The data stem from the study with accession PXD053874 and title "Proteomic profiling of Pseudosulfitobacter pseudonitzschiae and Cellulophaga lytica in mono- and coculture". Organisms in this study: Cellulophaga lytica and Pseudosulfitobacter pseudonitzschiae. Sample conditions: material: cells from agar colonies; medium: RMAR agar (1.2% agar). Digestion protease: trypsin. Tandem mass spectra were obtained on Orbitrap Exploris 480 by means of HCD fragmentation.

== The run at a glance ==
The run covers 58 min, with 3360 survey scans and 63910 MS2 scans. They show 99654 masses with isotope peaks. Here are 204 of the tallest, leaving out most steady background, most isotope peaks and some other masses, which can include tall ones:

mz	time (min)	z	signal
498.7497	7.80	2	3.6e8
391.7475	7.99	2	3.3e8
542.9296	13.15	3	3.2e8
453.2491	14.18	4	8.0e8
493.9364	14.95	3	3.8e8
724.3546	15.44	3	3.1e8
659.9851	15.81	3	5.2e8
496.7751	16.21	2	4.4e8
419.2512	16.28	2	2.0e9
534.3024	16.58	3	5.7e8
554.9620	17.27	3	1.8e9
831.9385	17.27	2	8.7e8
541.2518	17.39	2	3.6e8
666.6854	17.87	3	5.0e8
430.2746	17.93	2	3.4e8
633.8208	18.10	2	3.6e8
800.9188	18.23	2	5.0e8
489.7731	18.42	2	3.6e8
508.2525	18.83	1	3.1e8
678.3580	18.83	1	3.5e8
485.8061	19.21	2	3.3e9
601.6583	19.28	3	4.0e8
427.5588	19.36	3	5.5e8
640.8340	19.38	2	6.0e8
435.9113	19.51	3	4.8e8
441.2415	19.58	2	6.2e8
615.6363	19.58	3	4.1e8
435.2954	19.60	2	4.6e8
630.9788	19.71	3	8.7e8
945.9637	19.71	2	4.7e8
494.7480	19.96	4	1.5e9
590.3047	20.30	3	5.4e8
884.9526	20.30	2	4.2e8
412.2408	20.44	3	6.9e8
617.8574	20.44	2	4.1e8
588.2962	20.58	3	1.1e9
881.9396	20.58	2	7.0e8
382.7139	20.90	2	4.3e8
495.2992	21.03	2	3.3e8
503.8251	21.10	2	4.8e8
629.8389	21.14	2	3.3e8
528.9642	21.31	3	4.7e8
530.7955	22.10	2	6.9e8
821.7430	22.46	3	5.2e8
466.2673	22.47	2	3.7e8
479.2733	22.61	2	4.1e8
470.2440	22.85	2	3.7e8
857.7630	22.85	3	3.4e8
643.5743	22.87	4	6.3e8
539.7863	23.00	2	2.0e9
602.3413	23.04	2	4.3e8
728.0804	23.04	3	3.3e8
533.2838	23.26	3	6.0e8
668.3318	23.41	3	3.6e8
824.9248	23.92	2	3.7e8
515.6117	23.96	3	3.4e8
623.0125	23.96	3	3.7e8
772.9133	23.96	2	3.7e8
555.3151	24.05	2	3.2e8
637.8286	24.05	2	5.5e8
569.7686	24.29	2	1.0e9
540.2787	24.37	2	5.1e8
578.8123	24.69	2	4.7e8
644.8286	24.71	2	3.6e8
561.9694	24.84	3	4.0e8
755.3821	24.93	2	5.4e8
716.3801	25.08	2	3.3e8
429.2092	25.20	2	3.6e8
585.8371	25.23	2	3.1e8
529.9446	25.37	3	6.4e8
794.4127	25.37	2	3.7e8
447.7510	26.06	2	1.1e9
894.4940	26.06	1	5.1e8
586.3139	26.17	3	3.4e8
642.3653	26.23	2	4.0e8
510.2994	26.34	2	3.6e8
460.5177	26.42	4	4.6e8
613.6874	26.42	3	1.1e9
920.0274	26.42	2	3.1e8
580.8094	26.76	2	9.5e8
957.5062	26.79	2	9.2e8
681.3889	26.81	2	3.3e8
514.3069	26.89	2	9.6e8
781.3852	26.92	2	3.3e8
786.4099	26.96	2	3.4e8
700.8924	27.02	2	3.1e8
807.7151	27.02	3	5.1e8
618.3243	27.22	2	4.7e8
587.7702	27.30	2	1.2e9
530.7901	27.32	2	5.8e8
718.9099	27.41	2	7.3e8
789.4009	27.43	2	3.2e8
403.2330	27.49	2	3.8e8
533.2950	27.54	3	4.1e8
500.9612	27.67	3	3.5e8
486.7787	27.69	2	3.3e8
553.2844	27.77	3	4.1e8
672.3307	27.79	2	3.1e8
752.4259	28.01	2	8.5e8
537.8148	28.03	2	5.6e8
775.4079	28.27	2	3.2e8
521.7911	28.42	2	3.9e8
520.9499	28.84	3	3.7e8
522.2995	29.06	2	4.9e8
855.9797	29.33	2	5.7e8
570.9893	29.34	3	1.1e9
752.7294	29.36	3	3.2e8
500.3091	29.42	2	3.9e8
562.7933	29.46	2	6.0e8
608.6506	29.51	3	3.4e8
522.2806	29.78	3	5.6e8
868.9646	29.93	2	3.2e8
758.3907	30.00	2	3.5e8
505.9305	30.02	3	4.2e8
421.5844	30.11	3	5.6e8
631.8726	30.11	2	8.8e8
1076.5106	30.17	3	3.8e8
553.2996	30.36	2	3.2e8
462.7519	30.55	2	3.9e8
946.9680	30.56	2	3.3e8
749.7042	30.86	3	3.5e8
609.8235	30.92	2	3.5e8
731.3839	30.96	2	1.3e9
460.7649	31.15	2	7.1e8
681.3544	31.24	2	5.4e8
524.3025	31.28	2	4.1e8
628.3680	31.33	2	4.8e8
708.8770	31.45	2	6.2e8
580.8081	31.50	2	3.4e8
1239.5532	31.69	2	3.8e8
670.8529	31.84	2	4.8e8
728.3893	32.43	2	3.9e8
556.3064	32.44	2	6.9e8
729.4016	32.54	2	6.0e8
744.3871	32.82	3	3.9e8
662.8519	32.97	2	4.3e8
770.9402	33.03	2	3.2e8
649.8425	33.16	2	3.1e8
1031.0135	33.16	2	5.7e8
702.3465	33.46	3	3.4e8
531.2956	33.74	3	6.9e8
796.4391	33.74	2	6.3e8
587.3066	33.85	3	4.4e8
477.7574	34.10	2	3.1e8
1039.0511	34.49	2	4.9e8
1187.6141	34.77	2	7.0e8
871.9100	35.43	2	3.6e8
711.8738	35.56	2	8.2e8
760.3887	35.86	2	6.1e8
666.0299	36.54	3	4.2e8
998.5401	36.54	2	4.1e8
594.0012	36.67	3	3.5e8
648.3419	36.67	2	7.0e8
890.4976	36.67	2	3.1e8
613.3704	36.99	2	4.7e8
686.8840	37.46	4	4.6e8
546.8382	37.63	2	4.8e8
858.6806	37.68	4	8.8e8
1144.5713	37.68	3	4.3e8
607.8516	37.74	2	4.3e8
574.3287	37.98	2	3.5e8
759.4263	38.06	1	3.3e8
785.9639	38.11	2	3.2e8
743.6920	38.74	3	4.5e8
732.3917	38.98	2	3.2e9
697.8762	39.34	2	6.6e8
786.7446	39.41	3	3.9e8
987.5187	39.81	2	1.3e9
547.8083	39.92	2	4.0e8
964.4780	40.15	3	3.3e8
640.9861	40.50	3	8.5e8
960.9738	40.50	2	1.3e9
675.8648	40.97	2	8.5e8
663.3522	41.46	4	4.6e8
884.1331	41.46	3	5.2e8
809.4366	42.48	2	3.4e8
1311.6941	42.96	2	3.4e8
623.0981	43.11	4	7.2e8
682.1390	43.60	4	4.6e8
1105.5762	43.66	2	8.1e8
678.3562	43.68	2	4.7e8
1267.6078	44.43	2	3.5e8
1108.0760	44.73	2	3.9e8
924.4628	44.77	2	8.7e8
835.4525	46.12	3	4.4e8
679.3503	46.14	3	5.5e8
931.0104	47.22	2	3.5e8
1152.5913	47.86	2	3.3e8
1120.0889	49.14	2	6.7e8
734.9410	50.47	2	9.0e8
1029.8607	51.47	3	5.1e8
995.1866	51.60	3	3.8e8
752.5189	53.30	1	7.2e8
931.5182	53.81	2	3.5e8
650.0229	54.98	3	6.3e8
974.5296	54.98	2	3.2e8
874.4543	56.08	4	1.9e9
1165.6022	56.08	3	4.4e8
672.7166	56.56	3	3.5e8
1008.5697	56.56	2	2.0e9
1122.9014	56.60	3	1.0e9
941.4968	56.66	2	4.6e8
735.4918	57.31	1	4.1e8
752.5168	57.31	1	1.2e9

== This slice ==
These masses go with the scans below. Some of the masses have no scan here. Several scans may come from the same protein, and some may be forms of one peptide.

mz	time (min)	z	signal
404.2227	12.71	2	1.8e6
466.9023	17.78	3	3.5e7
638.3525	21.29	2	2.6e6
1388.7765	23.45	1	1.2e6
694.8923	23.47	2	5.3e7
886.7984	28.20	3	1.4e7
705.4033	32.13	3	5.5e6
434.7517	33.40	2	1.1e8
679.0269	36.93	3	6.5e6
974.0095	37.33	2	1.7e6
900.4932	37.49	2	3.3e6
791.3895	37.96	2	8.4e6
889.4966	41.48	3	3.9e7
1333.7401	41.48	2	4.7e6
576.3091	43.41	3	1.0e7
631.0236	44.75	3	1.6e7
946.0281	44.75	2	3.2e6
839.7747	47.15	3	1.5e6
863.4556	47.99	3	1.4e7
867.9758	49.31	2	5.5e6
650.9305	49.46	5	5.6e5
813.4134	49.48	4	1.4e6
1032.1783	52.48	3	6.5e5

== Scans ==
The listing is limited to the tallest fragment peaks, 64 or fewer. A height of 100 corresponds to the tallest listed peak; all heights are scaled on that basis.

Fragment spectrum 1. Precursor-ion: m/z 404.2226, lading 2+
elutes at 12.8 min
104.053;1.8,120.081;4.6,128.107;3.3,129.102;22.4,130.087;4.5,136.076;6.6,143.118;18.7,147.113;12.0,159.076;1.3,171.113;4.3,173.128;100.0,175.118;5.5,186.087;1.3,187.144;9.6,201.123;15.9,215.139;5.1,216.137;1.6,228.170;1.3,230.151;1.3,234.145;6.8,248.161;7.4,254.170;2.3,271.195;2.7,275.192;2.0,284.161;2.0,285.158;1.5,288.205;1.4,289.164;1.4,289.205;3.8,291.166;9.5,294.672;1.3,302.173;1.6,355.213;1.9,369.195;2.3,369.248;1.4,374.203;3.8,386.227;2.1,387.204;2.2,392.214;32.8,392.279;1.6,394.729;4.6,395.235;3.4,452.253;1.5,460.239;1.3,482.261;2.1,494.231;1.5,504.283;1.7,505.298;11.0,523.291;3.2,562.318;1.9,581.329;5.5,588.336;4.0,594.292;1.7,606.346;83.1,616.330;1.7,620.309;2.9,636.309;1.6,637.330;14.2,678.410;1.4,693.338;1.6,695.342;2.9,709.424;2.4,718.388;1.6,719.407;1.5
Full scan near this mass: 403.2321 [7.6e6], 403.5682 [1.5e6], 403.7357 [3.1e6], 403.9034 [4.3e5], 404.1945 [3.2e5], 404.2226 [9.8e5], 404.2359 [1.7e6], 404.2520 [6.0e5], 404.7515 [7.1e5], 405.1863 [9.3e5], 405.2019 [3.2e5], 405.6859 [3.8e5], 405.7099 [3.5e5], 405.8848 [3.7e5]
Fragment ions: {"y1 +K": 147.11, "y2 +T": 248.16, "y3 +F": 395.24, "y4 +G": 452.25, "y5 +A": 523.29, "y6 +N": 637.33, "b2 +AV": 171.11, "b3 +N": 285.16, "y1-H2O": 129.10, "y1-NH3": 130.09, "y2-H2O": 230.15, "y6-NH3": 620.31, "y7-H2O": 718.39, "a2": 143.12, "immonium F": 120.08}
Rank 1: AVNAGFTK
Estimated confidence: very high
Protein: Enoyl-CoA hydratase (Celly_1624, F0RAA4)
Further peaks fit a co-eluting peptide: SITITGSK (2+), giving b2 201.12, y2 234.15, y3 291.17, b3 302.17, y4 392.21, y5 505.30, y6 606.35

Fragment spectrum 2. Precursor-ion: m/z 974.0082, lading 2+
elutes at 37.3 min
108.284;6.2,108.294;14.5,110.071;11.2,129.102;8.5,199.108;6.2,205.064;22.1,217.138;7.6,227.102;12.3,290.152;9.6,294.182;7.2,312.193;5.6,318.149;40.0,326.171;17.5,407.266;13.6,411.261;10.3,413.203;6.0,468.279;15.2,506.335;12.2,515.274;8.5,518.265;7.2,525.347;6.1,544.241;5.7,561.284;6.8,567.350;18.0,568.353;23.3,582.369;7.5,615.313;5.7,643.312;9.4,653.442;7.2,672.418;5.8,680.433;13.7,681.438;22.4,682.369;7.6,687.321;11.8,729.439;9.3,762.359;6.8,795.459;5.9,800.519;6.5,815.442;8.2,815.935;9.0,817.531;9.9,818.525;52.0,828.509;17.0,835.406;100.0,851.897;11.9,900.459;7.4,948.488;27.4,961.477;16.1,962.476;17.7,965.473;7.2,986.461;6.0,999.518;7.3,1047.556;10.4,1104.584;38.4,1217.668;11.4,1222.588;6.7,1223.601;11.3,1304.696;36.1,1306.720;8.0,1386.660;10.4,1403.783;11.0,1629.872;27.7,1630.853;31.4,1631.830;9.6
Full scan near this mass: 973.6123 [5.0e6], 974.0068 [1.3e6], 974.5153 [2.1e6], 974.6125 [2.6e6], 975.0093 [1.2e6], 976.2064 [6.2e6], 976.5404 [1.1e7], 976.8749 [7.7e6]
Fragment ions: {"y5": 518.27, "y8 +PGY": 835.41, "y9 +I": 948.49, "y10 +V": 1047.56, "y11 +G": 1104.58, "y12 +L": 1217.67, "y13 +S": 1304.70, "y14 +V": 1403.78, "y16 +PE": 1629.87, "y16++": 815.44, "b2 +M(+15.99)G": 205.06, "b3 +L": 318.15, "b5 +PE": 544.24, "b6 +V": 643.31, "b9 +SLG": 900.46, "b10 +V": 999.52, "y10-H2O++": 515.27, "a3": 290.15, "a6": 615.31, "precursor-NH3++": 965.47, "internal PE-CO": 199.11, "internal PE": 227.10, "internal PEV": 326.17, "internal PEVS": 413.20}
Rank 1: M(+15.99)GLPEVSLGVIPGYGGTQR
Estimated confidence: very high
Protein: Enoyl-CoA hydratase (Celly_1624, F0RAA4)

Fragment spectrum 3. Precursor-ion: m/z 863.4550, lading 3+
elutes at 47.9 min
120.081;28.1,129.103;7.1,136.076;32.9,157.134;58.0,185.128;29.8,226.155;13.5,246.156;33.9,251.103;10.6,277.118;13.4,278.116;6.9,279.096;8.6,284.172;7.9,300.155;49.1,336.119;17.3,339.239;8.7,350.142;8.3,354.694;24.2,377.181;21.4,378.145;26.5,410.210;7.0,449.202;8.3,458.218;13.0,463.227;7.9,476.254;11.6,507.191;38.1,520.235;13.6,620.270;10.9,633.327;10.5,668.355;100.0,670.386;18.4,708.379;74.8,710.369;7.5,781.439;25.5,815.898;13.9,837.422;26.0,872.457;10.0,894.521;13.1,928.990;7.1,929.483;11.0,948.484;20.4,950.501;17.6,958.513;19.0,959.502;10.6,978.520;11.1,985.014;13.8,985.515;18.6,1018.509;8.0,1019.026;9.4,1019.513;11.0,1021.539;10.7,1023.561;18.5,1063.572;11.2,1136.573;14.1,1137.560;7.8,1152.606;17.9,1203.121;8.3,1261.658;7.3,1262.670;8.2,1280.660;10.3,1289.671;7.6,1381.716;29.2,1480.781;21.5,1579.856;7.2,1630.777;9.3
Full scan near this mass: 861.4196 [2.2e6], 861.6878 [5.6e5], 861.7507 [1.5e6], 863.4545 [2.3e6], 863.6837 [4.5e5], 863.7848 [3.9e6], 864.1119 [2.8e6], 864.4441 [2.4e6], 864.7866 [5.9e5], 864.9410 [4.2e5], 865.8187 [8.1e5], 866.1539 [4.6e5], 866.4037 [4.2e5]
Fragment ions: {"y2 +HK": 284.17, "y3 +C[+71.0371]": 458.22, "y5 +PL": 668.36, "y6 +L": 781.44, "y7 +L": 894.52, "y8 +E": 1023.56, "y9 +E": 1152.61, "y10 +Q": 1280.66, "y11 +T": 1381.72, "y12 +V": 1480.78, "y13 +V": 1579.86, "y15++ +NY": 928.99, "y16++ +V": 978.52, "y18++ +GL": 1063.57, "b2 +AL": 185.13, "b3 +D": 300.16, "b5 +YG": 520.24, "b6 +L": 633.33, "y1-H2O": 129.10, "y10-H2O": 1262.67, "y19-NH3++": 1136.57, "a2": 157.13, "internal DY-CO": 251.10, "internal NY": 278.12, "internal DY": 279.10, "internal DYG": 336.12, "internal VNY": 377.18, "internal LDYG": 449.20, "immonium Y": 136.08}
Rank 1: ALDYGLVNYVVTQEELLPLC[+71.0371]HK
Estimated confidence: high
Protein: Enoyl-CoA hydratase (Celly_1624, F0RAA4)

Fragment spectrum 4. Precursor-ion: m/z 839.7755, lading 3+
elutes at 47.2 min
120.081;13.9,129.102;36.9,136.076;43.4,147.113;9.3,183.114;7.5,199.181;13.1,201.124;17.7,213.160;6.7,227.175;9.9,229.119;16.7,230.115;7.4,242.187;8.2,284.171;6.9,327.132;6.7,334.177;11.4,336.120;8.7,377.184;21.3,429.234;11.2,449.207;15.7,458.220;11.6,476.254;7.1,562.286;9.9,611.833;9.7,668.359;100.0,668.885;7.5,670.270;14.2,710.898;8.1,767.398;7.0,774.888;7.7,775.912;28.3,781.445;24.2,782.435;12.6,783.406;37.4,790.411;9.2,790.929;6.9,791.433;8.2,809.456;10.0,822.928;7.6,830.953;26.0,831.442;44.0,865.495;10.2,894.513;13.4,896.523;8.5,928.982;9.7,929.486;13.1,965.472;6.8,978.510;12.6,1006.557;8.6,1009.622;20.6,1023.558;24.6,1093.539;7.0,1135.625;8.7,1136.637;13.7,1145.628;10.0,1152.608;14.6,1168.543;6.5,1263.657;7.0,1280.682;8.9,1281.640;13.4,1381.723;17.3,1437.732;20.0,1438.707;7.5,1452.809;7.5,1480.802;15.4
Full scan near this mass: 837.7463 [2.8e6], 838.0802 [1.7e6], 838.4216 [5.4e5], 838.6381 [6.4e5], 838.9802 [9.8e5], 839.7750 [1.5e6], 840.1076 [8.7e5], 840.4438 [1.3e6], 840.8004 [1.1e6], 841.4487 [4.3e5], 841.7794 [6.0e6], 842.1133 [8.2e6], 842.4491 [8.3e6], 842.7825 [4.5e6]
Compared with scan 3, this peptide measures about 71.04 Da lighter. Recurring here: that scan's y7, y8, y9, y10, y11, y12, y15++ and y16++. Moved by the same mass: scan 3's b3 to 229.12 (b2 here), b5 to 449.21 (b4 here), b6 to 562.29 (b5 here).
Fragment ions: {"y1 +K": 147.11, "y2 +H": 284.17, "y3 +C[+71.0371]": 458.22, "y5 +PL": 668.36, "y6 +L": 781.45, "y7 +L": 894.51, "y8 +E": 1023.56, "y9 +E": 1152.61, "y10 +Q": 1280.68, "y11 +T": 1381.72, "y12 +V": 1480.80, "y15++ +NYV": 928.98, "y16++ +V": 978.51, "b2 +LD": 229.12, "b4 +YG": 449.21, "b5 +L": 562.29, "y1-H2O": 129.10, "y8-NH3": 1006.56, "y10-NH3": 1263.66, "a2": 201.12, "internal LL-CO": 199.18, "internal LV": 213.16, "internal LL": 227.18, "internal TQ": 230.12, "internal YGL": 334.18, "internal DYG": 336.12, "internal VNY": 377.18, "internal VNYV": 476.25, "immonium Y": 136.08, "y15++ isotope": 929.49}
Rank 1: LDYGLVNYVVTQEELLPLC[+71.0371]HK
Estimated confidence: high
Protein: Enoyl-CoA hydratase (Celly_1624, F0RAA4)

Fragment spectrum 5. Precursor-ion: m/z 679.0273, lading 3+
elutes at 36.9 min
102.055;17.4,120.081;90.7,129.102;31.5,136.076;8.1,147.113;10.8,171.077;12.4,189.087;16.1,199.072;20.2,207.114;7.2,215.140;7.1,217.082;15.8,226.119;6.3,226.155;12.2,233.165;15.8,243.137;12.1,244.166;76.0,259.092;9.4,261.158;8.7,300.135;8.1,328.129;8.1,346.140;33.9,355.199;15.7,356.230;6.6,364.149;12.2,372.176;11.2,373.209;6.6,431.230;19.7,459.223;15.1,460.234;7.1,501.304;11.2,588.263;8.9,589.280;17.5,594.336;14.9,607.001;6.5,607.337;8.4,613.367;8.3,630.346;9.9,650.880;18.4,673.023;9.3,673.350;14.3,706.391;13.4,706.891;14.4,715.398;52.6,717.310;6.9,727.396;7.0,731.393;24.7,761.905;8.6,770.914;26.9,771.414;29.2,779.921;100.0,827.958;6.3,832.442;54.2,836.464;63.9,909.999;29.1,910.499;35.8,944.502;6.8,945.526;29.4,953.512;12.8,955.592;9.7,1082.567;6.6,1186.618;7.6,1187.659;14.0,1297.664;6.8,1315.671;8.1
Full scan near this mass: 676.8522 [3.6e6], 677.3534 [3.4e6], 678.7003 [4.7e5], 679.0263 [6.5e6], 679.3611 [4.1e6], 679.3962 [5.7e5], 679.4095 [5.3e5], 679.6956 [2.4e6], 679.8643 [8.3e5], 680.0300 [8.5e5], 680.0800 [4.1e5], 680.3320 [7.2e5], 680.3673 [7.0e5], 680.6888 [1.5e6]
Fragment ions: {"y1 +K": 147.11, "y2 +P": 244.17, "y3 +E": 373.21, "y4 +K": 501.30, "y5 +E": 630.35, "y6 +T": 731.39, "y7 +T": 832.44, "y8 +I": 945.53, "y10 +NK": 1187.66, "y10++": 594.34, "y11++ +L": 650.88, "y12++ +E": 715.40, "y13++ +E": 779.92, "y14++ +L": 836.46, "y15++ +F": 910.00, "y15+++": 607.00, "y16++ +S": 953.51, "b2 +ES": 217.08, "b3 +F": 364.15, "y1-H2O": 129.10, "y2-H2O": 226.16, "y3-H2O": 355.20, "y12-H2O++": 706.39, "y12-NH3++": 706.89, "y13-H2O++": 770.91, "y13-NH3++": 771.41, "y16-H2O++": 944.50, "b2-H2O": 199.07, "b3-H2O": 346.14, "b4-H2O": 459.22, "b5-H2O": 588.26, "b6-H2O": 717.31, "a1": 102.06, "a2": 189.09, "precursor-H2O+++": 673.02, "precursor-NH3+++": 673.35, "internal IT": 215.14, "internal FL-CO": 233.17, "internal EE": 259.09, "internal FL": 261.16, "internal LNK": 356.23, "internal LEE": 372.18, "immonium F": 120.08, "y15+++ isotope": 607.34, "y15++ isotope": 910.50}
Rank 1: ESFLEELNKITTEKEPK
Estimated confidence: very high
Protein: Geranyltranstransferase (Celly_1682, F0RAV0)

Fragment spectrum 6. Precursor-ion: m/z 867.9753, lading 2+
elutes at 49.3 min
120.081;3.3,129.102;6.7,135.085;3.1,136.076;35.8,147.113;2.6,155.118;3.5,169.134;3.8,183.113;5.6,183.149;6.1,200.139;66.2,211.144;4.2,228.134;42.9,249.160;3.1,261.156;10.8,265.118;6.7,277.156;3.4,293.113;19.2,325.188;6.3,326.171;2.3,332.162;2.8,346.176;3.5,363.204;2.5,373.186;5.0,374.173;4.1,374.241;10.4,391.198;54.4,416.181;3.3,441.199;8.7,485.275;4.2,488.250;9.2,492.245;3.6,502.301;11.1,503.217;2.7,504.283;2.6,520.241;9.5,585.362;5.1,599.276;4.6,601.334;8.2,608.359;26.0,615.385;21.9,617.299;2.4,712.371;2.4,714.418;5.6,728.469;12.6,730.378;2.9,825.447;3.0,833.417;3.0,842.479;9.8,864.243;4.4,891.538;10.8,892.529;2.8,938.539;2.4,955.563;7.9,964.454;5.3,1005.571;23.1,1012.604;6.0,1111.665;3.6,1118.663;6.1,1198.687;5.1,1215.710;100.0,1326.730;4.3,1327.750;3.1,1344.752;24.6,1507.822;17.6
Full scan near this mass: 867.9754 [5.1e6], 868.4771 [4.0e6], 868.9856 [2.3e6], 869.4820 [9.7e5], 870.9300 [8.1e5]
Fragment ions: {"y1 +K": 147.11, "y3 +GG": 261.16, "y4 +L": 374.24, "y5 +Q": 502.30, "y6 +L": 615.39, "y7 +I": 728.47, "y8 +Y": 891.54, "y9 +N": 1005.57, "y10 +I": 1118.66, "y11 +P": 1215.71, "y11++": 608.36, "y12 +E": 1344.75, "y13 +Y": 1507.82, "b2 +NL": 228.13, "b3 +Y": 391.20, "b4 +E": 520.24, "b5 +P": 617.30, "b6 +I": 730.38, "y1-H2O": 129.10, "y5-NH3": 485.28, "y11-NH3": 1198.69, "y12-H2O": 1326.73, "b3-H2O": 373.19, "b3-NH3": 374.17, "b4-NH3": 503.22, "b5-H2O": 599.28, "b6-H2O": 712.37, "a2": 200.14, "a3": 363.20, "a4": 492.25, "internal PI-CO": 183.15, "internal PI": 211.14, "internal LY-CO": 249.16, "internal YE-CO": 265.12, "internal LY": 277.16, "internal YE": 293.11, "internal PIN": 325.19, "internal PINY": 488.25, "internal INYI": 504.28, "internal PINYI": 601.33, "internal PINYIL": 714.42, "immonium Y": 136.08}
Rank 1: NLYEPINYILQLGGK
Estimated confidence: very high
Protein: Geranyltranstransferase (Celly_1682, F0RAV0)

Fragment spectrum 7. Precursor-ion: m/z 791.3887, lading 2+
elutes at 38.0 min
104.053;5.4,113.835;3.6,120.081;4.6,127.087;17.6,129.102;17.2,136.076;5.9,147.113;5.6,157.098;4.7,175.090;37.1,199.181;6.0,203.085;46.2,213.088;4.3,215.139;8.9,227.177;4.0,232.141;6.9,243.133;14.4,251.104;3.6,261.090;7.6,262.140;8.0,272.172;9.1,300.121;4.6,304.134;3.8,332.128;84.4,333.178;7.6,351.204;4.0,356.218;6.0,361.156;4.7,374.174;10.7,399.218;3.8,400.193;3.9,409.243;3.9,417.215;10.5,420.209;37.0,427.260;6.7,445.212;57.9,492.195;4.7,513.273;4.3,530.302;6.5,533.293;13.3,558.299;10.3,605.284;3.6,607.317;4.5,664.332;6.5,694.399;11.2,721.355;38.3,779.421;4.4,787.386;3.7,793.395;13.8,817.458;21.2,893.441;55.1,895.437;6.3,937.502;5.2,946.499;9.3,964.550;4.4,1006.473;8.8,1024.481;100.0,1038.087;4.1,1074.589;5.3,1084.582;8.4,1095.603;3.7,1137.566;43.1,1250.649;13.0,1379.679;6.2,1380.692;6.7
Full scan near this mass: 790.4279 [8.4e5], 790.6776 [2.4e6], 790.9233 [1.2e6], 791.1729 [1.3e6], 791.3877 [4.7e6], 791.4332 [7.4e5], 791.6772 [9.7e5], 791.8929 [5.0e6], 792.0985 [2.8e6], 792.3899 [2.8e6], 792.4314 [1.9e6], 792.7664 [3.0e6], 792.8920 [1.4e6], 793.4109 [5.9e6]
Fragment ions: {"y1 +K": 147.11, "y2 +D": 262.14, "y3 +A": 333.18, "y4 +S": 420.21, "y5 +I": 533.29, "y6 +M": 664.33, "y7 +G": 721.36, "y9 +TA": 893.44, "y10 +M": 1024.48, "y11 +I": 1137.57, "y12 +L": 1250.65, "b2 +AM": 203.09, "b3 +E": 332.13, "b4 +L": 445.21, "b5 +I": 558.30, "y1-H2O": 129.10, "y10-H2O": 1006.47, "a2": 175.09, "a3": 304.13, "a4": 417.22, "a5": 530.30, "internal LI-CO": 199.18, "internal EL-CO": 215.14, "internal LI": 227.18, "internal EL": 243.13, "internal ME": 261.09, "internal ELI": 356.22, "internal MTAG": 361.16, "internal MEL": 374.17, "immonium M": 104.05}
Rank 1: AMELIMTAGMISADK
Estimated confidence: very high
Protein: Enoyl-CoA hydratase (Celly_1624, F0RAA4)
Further peaks fit a co-eluting peptide: SPDFEELKLQLKEPIIFDGR (3+), giving y2 232.14, b3 300.12, y5 607.32, y7 817.46, y8 946.50, y9 1074.59

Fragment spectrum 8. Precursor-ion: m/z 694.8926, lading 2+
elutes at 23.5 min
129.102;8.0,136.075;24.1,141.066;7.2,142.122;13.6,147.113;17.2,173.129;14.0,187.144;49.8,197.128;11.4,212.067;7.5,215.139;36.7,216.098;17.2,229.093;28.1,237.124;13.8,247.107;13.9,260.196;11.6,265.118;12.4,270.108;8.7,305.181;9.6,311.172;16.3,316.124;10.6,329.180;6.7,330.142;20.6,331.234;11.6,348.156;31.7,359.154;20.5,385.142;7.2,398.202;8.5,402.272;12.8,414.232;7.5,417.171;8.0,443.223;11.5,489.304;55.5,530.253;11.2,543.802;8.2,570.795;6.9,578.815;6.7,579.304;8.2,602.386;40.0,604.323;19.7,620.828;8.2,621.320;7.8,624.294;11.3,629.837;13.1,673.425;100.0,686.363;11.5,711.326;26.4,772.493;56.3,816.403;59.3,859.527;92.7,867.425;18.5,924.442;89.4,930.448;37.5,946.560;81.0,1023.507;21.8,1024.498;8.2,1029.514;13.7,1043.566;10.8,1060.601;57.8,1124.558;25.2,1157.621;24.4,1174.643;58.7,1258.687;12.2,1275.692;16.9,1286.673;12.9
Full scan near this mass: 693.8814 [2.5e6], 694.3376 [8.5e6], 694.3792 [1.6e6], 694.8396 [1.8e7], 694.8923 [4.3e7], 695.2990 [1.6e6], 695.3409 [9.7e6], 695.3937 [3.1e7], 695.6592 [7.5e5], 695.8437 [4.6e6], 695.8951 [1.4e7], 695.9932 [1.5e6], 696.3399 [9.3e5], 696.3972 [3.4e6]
Fragment ions: {"y1 +K": 147.11, "y2 +I": 260.20, "y3 +A": 331.23, "y4 +A": 402.27, "y5 +S": 489.30, "y6 +I": 602.39, "y7 +A": 673.43, "y8 +V": 772.49, "y9 +S": 859.53, "y10 +S": 946.56, "y11 +N": 1060.60, "y12 +N": 1174.64, "y13 +T": 1275.69, "b2 +IT": 215.14, "b3 +N": 329.18, "b4 +N": 443.22, "b5 +S": 530.25, "y1-H2O": 129.10, "y11-NH3": 1043.57, "y12-NH3": 1157.62, "y12-H2O++": 578.82, "y13-NH3++": 629.84, "b2-H2O": 197.13, "b3-H2O": 311.17, "a2": 187.14, "internal TN": 216.10, "internal NN": 229.09, "internal NNS": 316.12, "internal TNN": 330.14, "internal TNNS": 417.17}
Rank 1: ITNNSSVAISAAIK
Estimated confidence: very high
Protein: Enoyl-CoA hydratase (Celly_1624, F0RAA4)
Further peaks fit a co-eluting peptide: YTTVGGVSGFDGTK (2+), giving b2 265.12, y3 305.18, y7 711.33, y9 867.43, y10 924.44, y11 1023.51, y12 1124.56

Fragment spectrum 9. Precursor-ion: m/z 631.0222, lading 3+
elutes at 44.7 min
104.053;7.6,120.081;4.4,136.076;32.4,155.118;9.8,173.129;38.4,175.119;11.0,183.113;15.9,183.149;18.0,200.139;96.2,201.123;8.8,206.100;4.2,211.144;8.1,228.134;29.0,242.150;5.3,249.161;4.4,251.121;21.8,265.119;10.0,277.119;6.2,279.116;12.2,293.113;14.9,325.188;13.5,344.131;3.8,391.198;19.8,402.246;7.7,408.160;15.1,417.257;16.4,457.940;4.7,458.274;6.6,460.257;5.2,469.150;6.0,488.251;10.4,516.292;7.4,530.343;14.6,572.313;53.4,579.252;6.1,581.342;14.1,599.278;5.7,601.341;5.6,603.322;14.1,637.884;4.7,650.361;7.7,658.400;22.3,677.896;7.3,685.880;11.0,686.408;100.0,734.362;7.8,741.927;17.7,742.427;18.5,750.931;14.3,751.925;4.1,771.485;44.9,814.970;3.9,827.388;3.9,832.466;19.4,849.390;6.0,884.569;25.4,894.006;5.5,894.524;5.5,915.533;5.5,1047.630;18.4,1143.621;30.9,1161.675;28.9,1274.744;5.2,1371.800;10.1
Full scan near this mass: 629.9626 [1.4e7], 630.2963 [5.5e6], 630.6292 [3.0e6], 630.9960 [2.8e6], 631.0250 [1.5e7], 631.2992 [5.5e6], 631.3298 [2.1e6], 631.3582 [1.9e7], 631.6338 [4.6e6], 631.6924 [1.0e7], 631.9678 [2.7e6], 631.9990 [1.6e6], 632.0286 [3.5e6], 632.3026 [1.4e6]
Compared with scan 6, the neutral mass is about 156.11 Da heavier. Shared peaks include scan 6's b2 and b3. Moved by the same mass: that scan's y3 to 417.26 (y4 here), y4 to 530.34 (y5 here), y5 to 658.40 (y6 here), y6 to 771.49 (y7 here), y7 to 884.57 (y8 here).
Fragment ions: {"y1 +R": 175.12, "y4 +GGK": 417.26, "y5 +L": 530.34, "y6 +Q": 658.40, "y7 +L": 771.49, "y8 +I": 884.57, "y9 +Y": 1047.63, "y10 +N": 1161.68, "y10++": 581.34, "y11++ +I": 637.88, "y12 +P": 1371.80, "y12++": 686.41, "y13++ +E": 750.93, "y14++ +Y": 832.47, "b2 +NL": 228.13, "b3 +Y": 391.20, "y12-NH3++": 677.90, "y13-H2O++": 741.93, "b5-H2O": 599.28, "b7-NH3": 827.39, "a2": 200.14, "internal PI-CO": 183.15, "internal PI": 211.14, "internal LQ": 242.15, "internal YE-CO": 265.12, "internal YE": 293.11, "internal PIN": 325.19, "internal PINY": 488.25, "immonium Y": 136.08, "y13-H2O++ isotope": 742.43}
Rank 1: NLYEPINYILQLGGKR
Estimated confidence: very high
Protein: Geranyltranstransferase (Celly_1682, F0RAV0)

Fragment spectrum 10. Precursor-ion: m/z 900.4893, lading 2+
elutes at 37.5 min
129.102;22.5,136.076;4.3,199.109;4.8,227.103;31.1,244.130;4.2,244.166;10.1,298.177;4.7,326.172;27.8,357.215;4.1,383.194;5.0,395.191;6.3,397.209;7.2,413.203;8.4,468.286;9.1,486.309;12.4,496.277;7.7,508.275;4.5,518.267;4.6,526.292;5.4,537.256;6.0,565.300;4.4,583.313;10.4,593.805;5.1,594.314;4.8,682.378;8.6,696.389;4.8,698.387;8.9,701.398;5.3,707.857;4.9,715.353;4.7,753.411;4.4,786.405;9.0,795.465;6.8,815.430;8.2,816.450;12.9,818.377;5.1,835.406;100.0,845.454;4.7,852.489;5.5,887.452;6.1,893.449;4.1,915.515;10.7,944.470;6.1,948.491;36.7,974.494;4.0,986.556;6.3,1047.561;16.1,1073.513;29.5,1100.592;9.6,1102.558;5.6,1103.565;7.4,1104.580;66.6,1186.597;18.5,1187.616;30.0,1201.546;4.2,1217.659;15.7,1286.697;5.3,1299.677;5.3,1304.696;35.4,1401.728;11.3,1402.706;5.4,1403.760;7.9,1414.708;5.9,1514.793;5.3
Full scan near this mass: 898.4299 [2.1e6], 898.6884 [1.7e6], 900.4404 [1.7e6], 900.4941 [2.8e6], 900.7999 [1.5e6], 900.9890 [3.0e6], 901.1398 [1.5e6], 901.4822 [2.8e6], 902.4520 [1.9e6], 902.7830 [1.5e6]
Compared with scan 2, the neutral mass is about 147.04 Da lighter. The peaks in common include scan 2's y8, y9, y10, y11, y12, y13, y14 and y16++. Moved by the same mass: scan 2's b5 to 397.21 (b4 here), b6 to 496.28 (b5 here), b9 to 753.41 (b8 here), b10 to 852.49 (b9 here).
Fragment ions: {"y5": 518.27, "y8 +PGY": 835.41, "y9 +I": 948.49, "y10 +V": 1047.56, "y11 +G": 1104.58, "y12 +L": 1217.66, "y13 +S": 1304.70, "y14 +V": 1403.76, "y16++ +PE": 815.43, "b4": 397.21, "b5 +V": 496.28, "b6 +S": 583.31, "b7 +L": 696.39, "b8 +G": 753.41, "b9 +V": 852.49, "y8-NH3": 818.38, "y13-H2O": 1286.70, "y15-H2O": 1514.79, "b6-H2O": 565.30, "internal PE-CO": 199.11, "internal PE": 227.10, "internal PEV": 326.17, "internal VSLG": 357.22, "internal PEVS": 413.20, "immonium Y": 136.08}
Rank 1: GLPEVSLGVIPGYGGTQR
Estimated confidence: very high
Protein: Enoyl-CoA hydratase (Celly_1624, F0RAA4)

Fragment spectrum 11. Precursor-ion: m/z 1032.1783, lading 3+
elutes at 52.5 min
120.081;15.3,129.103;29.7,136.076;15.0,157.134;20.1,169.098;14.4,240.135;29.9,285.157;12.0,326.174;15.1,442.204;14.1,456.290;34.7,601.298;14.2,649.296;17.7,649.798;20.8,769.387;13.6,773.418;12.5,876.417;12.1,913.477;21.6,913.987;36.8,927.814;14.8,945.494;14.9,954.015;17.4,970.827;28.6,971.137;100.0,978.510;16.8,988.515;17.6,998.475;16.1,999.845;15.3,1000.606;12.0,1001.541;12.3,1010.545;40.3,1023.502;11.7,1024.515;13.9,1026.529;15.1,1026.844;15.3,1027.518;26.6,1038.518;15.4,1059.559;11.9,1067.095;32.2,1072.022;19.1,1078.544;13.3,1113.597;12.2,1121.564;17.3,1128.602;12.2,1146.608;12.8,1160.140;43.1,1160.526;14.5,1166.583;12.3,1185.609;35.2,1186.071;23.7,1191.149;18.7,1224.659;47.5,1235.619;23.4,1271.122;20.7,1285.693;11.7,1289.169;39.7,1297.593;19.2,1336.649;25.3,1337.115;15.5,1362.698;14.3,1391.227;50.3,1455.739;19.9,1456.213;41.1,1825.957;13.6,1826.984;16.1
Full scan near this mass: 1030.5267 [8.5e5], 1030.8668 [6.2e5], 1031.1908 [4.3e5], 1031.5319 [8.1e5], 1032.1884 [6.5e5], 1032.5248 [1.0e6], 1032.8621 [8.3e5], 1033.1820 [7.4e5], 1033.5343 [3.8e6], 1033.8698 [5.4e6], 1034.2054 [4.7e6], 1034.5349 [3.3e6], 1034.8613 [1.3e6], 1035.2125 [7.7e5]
Fragment ions: {"y4": 456.29, "y10": 1160.53, "y11 +H": 1297.59, "y11++": 649.30, "a2": 157.13, "immonium F": 120.08, "y11++ isotope": 649.80}
Rank 1: AIPAAMAVEVFHNFSLVHDDIMDDAPLR
Estimated confidence: low
Protein: Geranyltranstransferase (Celly_1682, F0RAV0), if the peptide is right

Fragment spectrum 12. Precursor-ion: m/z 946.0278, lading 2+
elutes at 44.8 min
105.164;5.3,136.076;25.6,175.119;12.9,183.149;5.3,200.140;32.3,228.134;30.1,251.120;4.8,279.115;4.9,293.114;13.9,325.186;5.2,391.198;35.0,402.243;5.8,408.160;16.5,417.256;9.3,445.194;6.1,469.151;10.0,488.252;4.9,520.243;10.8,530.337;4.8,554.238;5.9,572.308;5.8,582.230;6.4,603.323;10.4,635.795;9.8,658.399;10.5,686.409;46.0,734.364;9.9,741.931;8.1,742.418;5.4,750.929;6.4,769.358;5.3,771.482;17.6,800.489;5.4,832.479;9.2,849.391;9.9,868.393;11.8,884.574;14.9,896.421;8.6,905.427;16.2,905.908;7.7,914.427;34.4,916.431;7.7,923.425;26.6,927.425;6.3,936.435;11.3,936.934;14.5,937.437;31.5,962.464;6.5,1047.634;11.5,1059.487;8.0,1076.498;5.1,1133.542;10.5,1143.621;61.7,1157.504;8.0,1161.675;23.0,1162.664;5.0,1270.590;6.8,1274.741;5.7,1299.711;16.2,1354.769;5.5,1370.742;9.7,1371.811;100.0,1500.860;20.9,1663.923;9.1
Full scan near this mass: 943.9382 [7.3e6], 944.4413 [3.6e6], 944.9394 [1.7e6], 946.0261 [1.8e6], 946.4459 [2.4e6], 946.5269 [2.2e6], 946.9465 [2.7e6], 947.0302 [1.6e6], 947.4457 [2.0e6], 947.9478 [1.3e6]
The same neutral mass as scan 9, at another charge and at about the same time. Recurring here: scan 9's y6, y7, y8, y9, y10, y12, y12++ and y13++.
Fragment ions: {"y1 +R": 175.12, "y4 +GGK": 417.26, "y5 +L": 530.34, "y6 +Q": 658.40, "y7 +L": 771.48, "y8 +I": 884.57, "y9 +Y": 1047.63, "y10 +N": 1161.68, "y11 +I": 1274.74, "y12 +P": 1371.81, "y12++": 686.41, "y13 +E": 1500.86, "y13++": 750.93, "y14 +Y": 1663.92, "b2 +NL": 228.13, "b3 +Y": 391.20, "b4 +E": 520.24, "y12-NH3": 1354.77, "y13-H2O++": 741.93, "y13-NH3++": 742.42, "a2": 200.14, "internal YE": 293.11, "internal PIN": 325.19, "internal PINY": 488.25, "immonium Y": 136.08}
Rank 1: NLYEPINYILQLGGKR
Estimated confidence: very high
Protein: Geranyltranstransferase (Celly_1682, F0RAV0)

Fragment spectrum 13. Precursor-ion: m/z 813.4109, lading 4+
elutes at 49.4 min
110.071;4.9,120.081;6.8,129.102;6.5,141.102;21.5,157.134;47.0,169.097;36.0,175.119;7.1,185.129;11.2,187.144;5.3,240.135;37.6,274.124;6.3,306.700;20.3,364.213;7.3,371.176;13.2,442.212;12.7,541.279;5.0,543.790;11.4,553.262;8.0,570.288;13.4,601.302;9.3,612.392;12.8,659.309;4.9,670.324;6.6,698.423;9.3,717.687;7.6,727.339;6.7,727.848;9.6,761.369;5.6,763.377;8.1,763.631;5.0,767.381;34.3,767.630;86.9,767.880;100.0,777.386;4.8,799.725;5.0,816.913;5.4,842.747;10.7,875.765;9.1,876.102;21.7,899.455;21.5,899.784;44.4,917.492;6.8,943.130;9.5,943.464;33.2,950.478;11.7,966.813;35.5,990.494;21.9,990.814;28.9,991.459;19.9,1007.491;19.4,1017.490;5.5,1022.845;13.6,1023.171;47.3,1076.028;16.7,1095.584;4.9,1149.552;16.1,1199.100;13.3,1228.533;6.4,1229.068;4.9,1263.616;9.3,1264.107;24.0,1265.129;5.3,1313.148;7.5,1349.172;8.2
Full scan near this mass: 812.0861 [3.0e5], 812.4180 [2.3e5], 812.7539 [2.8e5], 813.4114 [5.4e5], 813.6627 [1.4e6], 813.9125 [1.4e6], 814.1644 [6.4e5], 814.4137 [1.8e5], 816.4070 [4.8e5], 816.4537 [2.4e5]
Fragment ions: {"y1 +R": 175.12, "y5": 612.39, "y5++": 306.70, "y6++ +D": 364.21, "y9++ +IMD": 543.79, "y10++ +D": 601.30, "y12++ +HD": 727.34, "y16++": 950.48, "y17++ +N": 1007.49, "y18++ +H": 1076.03, "y18+++": 717.69, "y19++ +F": 1149.55, "y20++ +V": 1199.10, "y20+++": 799.73, "y21++ +E": 1263.62, "y21+++": 842.75, "y22++ +V": 1313.15, "y22+++": 875.77, "y24+++ +MA": 943.13, "y25+++ +A": 966.81, "y26+++ +A": 990.49, "y27+++ +P": 1022.85, "y27++++": 767.38, "b2 +AI": 185.13, "b17++": 899.46, "y13-H2O++": 767.88, "a2": 157.13, "internal PA-CO": 141.10, "internal PA": 169.10, "internal PAA": 240.14, "internal AAM": 274.12, "internal PAAM": 371.18, "internal PAAMA": 442.21, "internal PAAMAV": 541.28, "immonium H": 110.07, "immonium F": 120.08, "y27++++ isotope": 767.63, "y22+++ isotope": 876.10, "y27+++ isotope": 1023.17, "y21++ isotope": 1264.11}
Rank 1: AIPAAMAVEVFHNFSLVHDDIMDDAPLRR
Estimated confidence: very high
Protein: Geranyltranstransferase (Celly_1682, F0RAV0)

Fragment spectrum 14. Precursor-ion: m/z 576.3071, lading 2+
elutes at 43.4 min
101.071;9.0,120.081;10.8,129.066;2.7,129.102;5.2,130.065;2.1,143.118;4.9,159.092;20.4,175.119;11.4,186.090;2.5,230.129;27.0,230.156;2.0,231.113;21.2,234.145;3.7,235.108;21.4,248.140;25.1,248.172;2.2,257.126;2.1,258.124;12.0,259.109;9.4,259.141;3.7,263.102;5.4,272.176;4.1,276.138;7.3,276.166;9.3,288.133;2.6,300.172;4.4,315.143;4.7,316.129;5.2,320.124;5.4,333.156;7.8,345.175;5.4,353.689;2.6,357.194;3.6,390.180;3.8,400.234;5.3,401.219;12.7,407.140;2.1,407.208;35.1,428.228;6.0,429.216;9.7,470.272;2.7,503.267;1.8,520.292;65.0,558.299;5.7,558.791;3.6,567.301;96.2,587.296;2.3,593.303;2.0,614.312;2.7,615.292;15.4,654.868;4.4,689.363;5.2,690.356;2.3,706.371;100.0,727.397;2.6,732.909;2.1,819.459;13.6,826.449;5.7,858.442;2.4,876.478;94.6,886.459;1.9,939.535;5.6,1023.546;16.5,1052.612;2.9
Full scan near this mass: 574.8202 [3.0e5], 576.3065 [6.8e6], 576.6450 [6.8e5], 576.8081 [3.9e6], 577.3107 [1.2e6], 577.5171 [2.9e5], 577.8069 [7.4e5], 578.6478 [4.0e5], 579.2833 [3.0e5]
Fragment ions: {"y1 +R": 175.12, "y2 +T": 276.17, "y3 +M": 407.21, "y4 +L": 520.29, "y5 +W": 706.37, "y5++": 353.69, "y6 +L": 819.46, "y7 +G": 876.48, "y8 +F": 1023.55, "b3 +QFG": 333.16, "y2-NH3": 259.14, "y3-NH3": 390.18, "y4-NH3": 503.27, "y5-NH3++": 345.18, "b2-H2O": 258.12, "b2-NH3": 259.11, "b3-H2O": 315.14, "b3-NH3": 316.13, "b4-H2O": 428.23, "b4-NH3": 429.22, "b5-H2O": 614.31, "b5-NH3": 615.29, "b6-H2O": 727.40, "b7-H2O": 858.44, "a1": 101.07, "a2": 248.14, "precursor-H2O++": 567.30, "internal LW-CO": 272.18, "internal LW": 300.17, "internal GLW": 357.19, "immonium F": 120.08, "immonium W": 159.09}
Rank 1: QFGLWLMTR
Estimated confidence: very high
Protein: Geranyltranstransferase (Celly_1682, F0RAV0)

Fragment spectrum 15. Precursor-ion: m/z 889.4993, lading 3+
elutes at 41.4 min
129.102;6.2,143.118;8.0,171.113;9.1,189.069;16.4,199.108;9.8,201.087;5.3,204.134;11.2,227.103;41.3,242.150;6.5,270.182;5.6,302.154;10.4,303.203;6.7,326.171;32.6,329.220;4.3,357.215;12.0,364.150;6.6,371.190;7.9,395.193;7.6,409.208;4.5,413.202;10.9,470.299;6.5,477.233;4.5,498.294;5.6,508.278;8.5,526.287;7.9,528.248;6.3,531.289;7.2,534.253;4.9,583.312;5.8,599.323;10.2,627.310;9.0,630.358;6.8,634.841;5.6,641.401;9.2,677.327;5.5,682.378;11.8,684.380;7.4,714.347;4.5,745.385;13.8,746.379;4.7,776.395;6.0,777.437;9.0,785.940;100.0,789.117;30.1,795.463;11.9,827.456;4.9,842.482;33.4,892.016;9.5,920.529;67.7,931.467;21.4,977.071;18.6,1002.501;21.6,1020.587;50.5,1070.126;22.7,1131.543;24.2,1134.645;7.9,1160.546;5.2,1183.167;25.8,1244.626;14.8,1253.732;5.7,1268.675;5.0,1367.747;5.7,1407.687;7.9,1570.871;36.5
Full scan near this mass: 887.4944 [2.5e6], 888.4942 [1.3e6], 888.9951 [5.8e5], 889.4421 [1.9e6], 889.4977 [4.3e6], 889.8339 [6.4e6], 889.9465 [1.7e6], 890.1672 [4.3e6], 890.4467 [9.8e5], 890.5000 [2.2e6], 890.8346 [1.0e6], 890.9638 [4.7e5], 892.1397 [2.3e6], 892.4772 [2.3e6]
Fragment ions: {"y2 +GK": 204.13, "y3 +V": 303.20, "y6 +PQL": 641.40, "y12": 1253.73, "y15 +PGY": 1570.87, "y15++": 785.94, "y16++ +I": 842.48, "y17++ +V": 892.02, "y18++ +G": 920.53, "y19++ +L": 977.07, "y20++ +S": 1020.59, "y21++ +V": 1070.13, "y22++ +E": 1134.65, "y23++ +P": 1183.17, "y23+++": 789.12, "b2 +MG": 189.07, "b3 +L": 302.15, "b5 +PE": 528.25, "b7 +VS": 714.35, "y1-H2O": 129.10, "internal PE-CO": 199.11, "internal PE": 227.10, "internal LGV": 270.18, "internal PEV": 326.17, "internal VSLG": 357.22, "internal PEVS": 413.20, "internal PEVSL": 526.29, "internal PEVSLG": 583.31}
Rank 1: MGLPEVSLGVIPGYGGTQRLPQLVGK
Estimated confidence: very high
Protein: Enoyl-CoA hydratase (Celly_1624, F0RAA4)
Further peaks fit a co-eluting peptide: AVAEYLEAWDVNREI (2+), giving b2 171.11, b3 242.15, b4 371.19, y4 531.29, b5 534.25, y5 630.36, y6 745.39, y7 931.47, y8 1002.50, y9 1131.54, y10 1244.63, y11 1407.69

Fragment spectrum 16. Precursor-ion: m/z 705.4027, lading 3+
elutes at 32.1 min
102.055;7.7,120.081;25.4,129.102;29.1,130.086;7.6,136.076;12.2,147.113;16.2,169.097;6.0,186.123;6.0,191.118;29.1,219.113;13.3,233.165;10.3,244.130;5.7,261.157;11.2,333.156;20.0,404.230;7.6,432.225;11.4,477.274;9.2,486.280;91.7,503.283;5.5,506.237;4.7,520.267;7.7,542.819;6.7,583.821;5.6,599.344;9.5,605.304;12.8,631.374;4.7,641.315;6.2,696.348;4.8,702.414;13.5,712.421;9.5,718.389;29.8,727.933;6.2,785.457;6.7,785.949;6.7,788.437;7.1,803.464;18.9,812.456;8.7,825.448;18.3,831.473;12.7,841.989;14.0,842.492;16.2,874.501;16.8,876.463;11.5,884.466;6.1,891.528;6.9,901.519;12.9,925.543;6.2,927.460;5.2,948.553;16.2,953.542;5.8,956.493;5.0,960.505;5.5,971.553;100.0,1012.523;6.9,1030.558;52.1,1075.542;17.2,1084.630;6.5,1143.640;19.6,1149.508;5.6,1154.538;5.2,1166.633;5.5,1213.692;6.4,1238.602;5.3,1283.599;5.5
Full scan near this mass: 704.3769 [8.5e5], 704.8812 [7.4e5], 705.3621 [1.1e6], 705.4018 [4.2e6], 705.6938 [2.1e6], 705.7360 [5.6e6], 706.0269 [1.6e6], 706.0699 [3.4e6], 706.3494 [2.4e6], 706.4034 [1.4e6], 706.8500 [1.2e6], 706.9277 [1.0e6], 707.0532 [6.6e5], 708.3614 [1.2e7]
Fragment ions: {"y1 +K": 147.11, "y6": 702.41, "y7 +T": 803.46, "y8 +A": 874.50, "y9 +P": 971.55, "y9++": 486.28, "y10 +I": 1084.63, "y10++": 542.82, "y11 +E": 1213.69, "y13++ +KL": 727.93, "y15++ +LD": 841.99, "y16++ +V": 891.53, "y17++ +N": 948.55, "b2 +AF": 219.11, "b3 +N": 333.16, "b4 +V": 432.23, "b7 +LDK": 788.44, "b8 +L": 901.52, "b9 +E": 1030.56, "b10 +I": 1143.64, "y1-H2O": 129.10, "y1-NH3": 130.09, "y9-H2O": 953.54, "y9-H2O++": 477.27, "a2": 191.12, "a4": 404.23, "internal PA": 169.10, "internal DK": 244.13, "immonium E": 102.06, "immonium F": 120.08, "y15++ isotope": 842.49}
Rank 1: AFNVLDKLEIPATNKEALK
Estimated confidence: very high
Protein: Geranyltranstransferase (Celly_1682, F0RAV0)

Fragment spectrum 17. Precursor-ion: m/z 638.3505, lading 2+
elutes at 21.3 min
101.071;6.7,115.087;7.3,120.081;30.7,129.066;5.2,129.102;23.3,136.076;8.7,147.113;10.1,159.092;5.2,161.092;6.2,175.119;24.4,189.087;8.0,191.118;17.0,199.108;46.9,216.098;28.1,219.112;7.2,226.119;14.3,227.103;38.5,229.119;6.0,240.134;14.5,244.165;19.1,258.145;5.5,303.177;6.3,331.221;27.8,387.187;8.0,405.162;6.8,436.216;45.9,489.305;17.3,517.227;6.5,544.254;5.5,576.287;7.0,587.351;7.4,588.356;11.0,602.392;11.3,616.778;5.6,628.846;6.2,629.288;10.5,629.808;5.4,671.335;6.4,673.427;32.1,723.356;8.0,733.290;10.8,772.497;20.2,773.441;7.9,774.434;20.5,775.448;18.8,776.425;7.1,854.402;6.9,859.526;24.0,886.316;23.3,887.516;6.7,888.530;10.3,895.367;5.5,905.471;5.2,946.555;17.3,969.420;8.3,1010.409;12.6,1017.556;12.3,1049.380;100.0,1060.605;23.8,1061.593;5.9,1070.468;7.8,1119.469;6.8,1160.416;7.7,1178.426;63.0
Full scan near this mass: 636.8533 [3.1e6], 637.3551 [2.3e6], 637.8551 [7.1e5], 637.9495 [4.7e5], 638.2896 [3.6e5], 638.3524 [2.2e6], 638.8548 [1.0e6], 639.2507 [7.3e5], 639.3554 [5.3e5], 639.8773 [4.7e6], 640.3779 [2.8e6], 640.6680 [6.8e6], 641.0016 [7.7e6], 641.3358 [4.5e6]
Against scan 8, this peptide measures about 113.08 Da lighter. Shared peaks include scan 8's y1, y5, y6, y7, y8, y9, y10 and y11. Shifted by that mass: that scan's b3 to 216.10 (b2 here).
Fragment ions: {"y1 +K": 147.11, "y5": 489.31, "y6 +I": 602.39, "y7 +A": 673.43, "y8 +V": 772.50, "y9 +S": 859.53, "y10 +S": 946.56, "y11 +N": 1060.61, "b2 +TN": 216.10, "y1-H2O": 129.10}
Rank 1: TNNSSVAISAAIK
Estimated confidence: very high
Protein: Enoyl-CoA hydratase (Celly_1624, F0RAA4)

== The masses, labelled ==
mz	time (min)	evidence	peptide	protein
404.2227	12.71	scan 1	AVNAGFTK	Enoyl-CoA hydratase (F0RAA4)
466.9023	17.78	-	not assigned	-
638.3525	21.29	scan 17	TNNSSVAISAAIK	Enoyl-CoA hydratase (F0RAA4)
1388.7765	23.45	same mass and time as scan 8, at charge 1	ITNNSSVAISAAIK	Enoyl-CoA hydratase (F0RAA4)
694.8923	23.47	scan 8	ITNNSSVAISAAIK	Enoyl-CoA hydratase (F0RAA4)
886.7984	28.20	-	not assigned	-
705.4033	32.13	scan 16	AFNVLDKLEIPATNKEALK	Geranyltranstransferase (F0RAV0)
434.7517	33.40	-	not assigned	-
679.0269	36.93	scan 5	ESFLEELNKITTEKEPK	Geranyltranstransferase (F0RAV0)
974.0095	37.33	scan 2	M(+15.99)GLPEVSLGVIPGYGGTQR	Enoyl-CoA hydratase (F0RAA4)
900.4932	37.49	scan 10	GLPEVSLGVIPGYGGTQR	Enoyl-CoA hydratase (F0RAA4)
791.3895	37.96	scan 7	AMELIMTAGMISADK	Enoyl-CoA hydratase (F0RAA4)
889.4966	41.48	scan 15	MGLPEVSLGVIPGYGGTQRLPQLVGK	Enoyl-CoA hydratase (F0RAA4)
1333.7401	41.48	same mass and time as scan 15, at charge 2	MGLPEVSLGVIPGYGGTQRLPQLVGK	Enoyl-CoA hydratase (F0RAA4)
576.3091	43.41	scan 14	QFGLWLMTR	Geranyltranstransferase (F0RAV0)
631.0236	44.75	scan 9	NLYEPINYILQLGGKR	Geranyltranstransferase (F0RAV0)
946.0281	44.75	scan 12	NLYEPINYILQLGGKR	Geranyltranstransferase (F0RAV0)
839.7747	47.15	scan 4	LDYGLVNYVVTQEELLPLC[+71.0371]HK	Enoyl-CoA hydratase (F0RAA4)
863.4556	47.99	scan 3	ALDYGLVNYVVTQEELLPLC[+71.0371]HK	Enoyl-CoA hydratase (F0RAA4)
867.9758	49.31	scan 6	NLYEPINYILQLGGK	Geranyltranstransferase (F0RAV0)
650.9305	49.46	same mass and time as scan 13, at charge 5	AIPAAMAVEVFHNFSLVHDDIMDDAPLRR	Geranyltranstransferase (F0RAV0)
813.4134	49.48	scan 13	AIPAAMAVEVFHNFSLVHDDIMDDAPLRR	Geranyltranstransferase (F0RAV0)
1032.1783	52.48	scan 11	AIPAAMAVEVFHNFSLVHDDIMDDAPLR (uncertain)	Geranyltranstransferase (F0RAV0), if the peptide is right

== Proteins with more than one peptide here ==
- Scans 1, 2, 3, 4, 7, 8, 10, 15 and 17: 9 peptides of Enoyl-CoA hydratase (Celly_1624, F0RAA4). These scans cover residues 131-156, 159-195 and 200-221 of its 258 residues.
- Scans 5, 6, 9, 12, 13, 14 and 16: 6 peptides of Geranyltranstransferase (Celly_1682, F0RAV0). These scans cover residues 9-41, 61-89 and 295-322 of its 324 residues. Scan 11 may belong here too.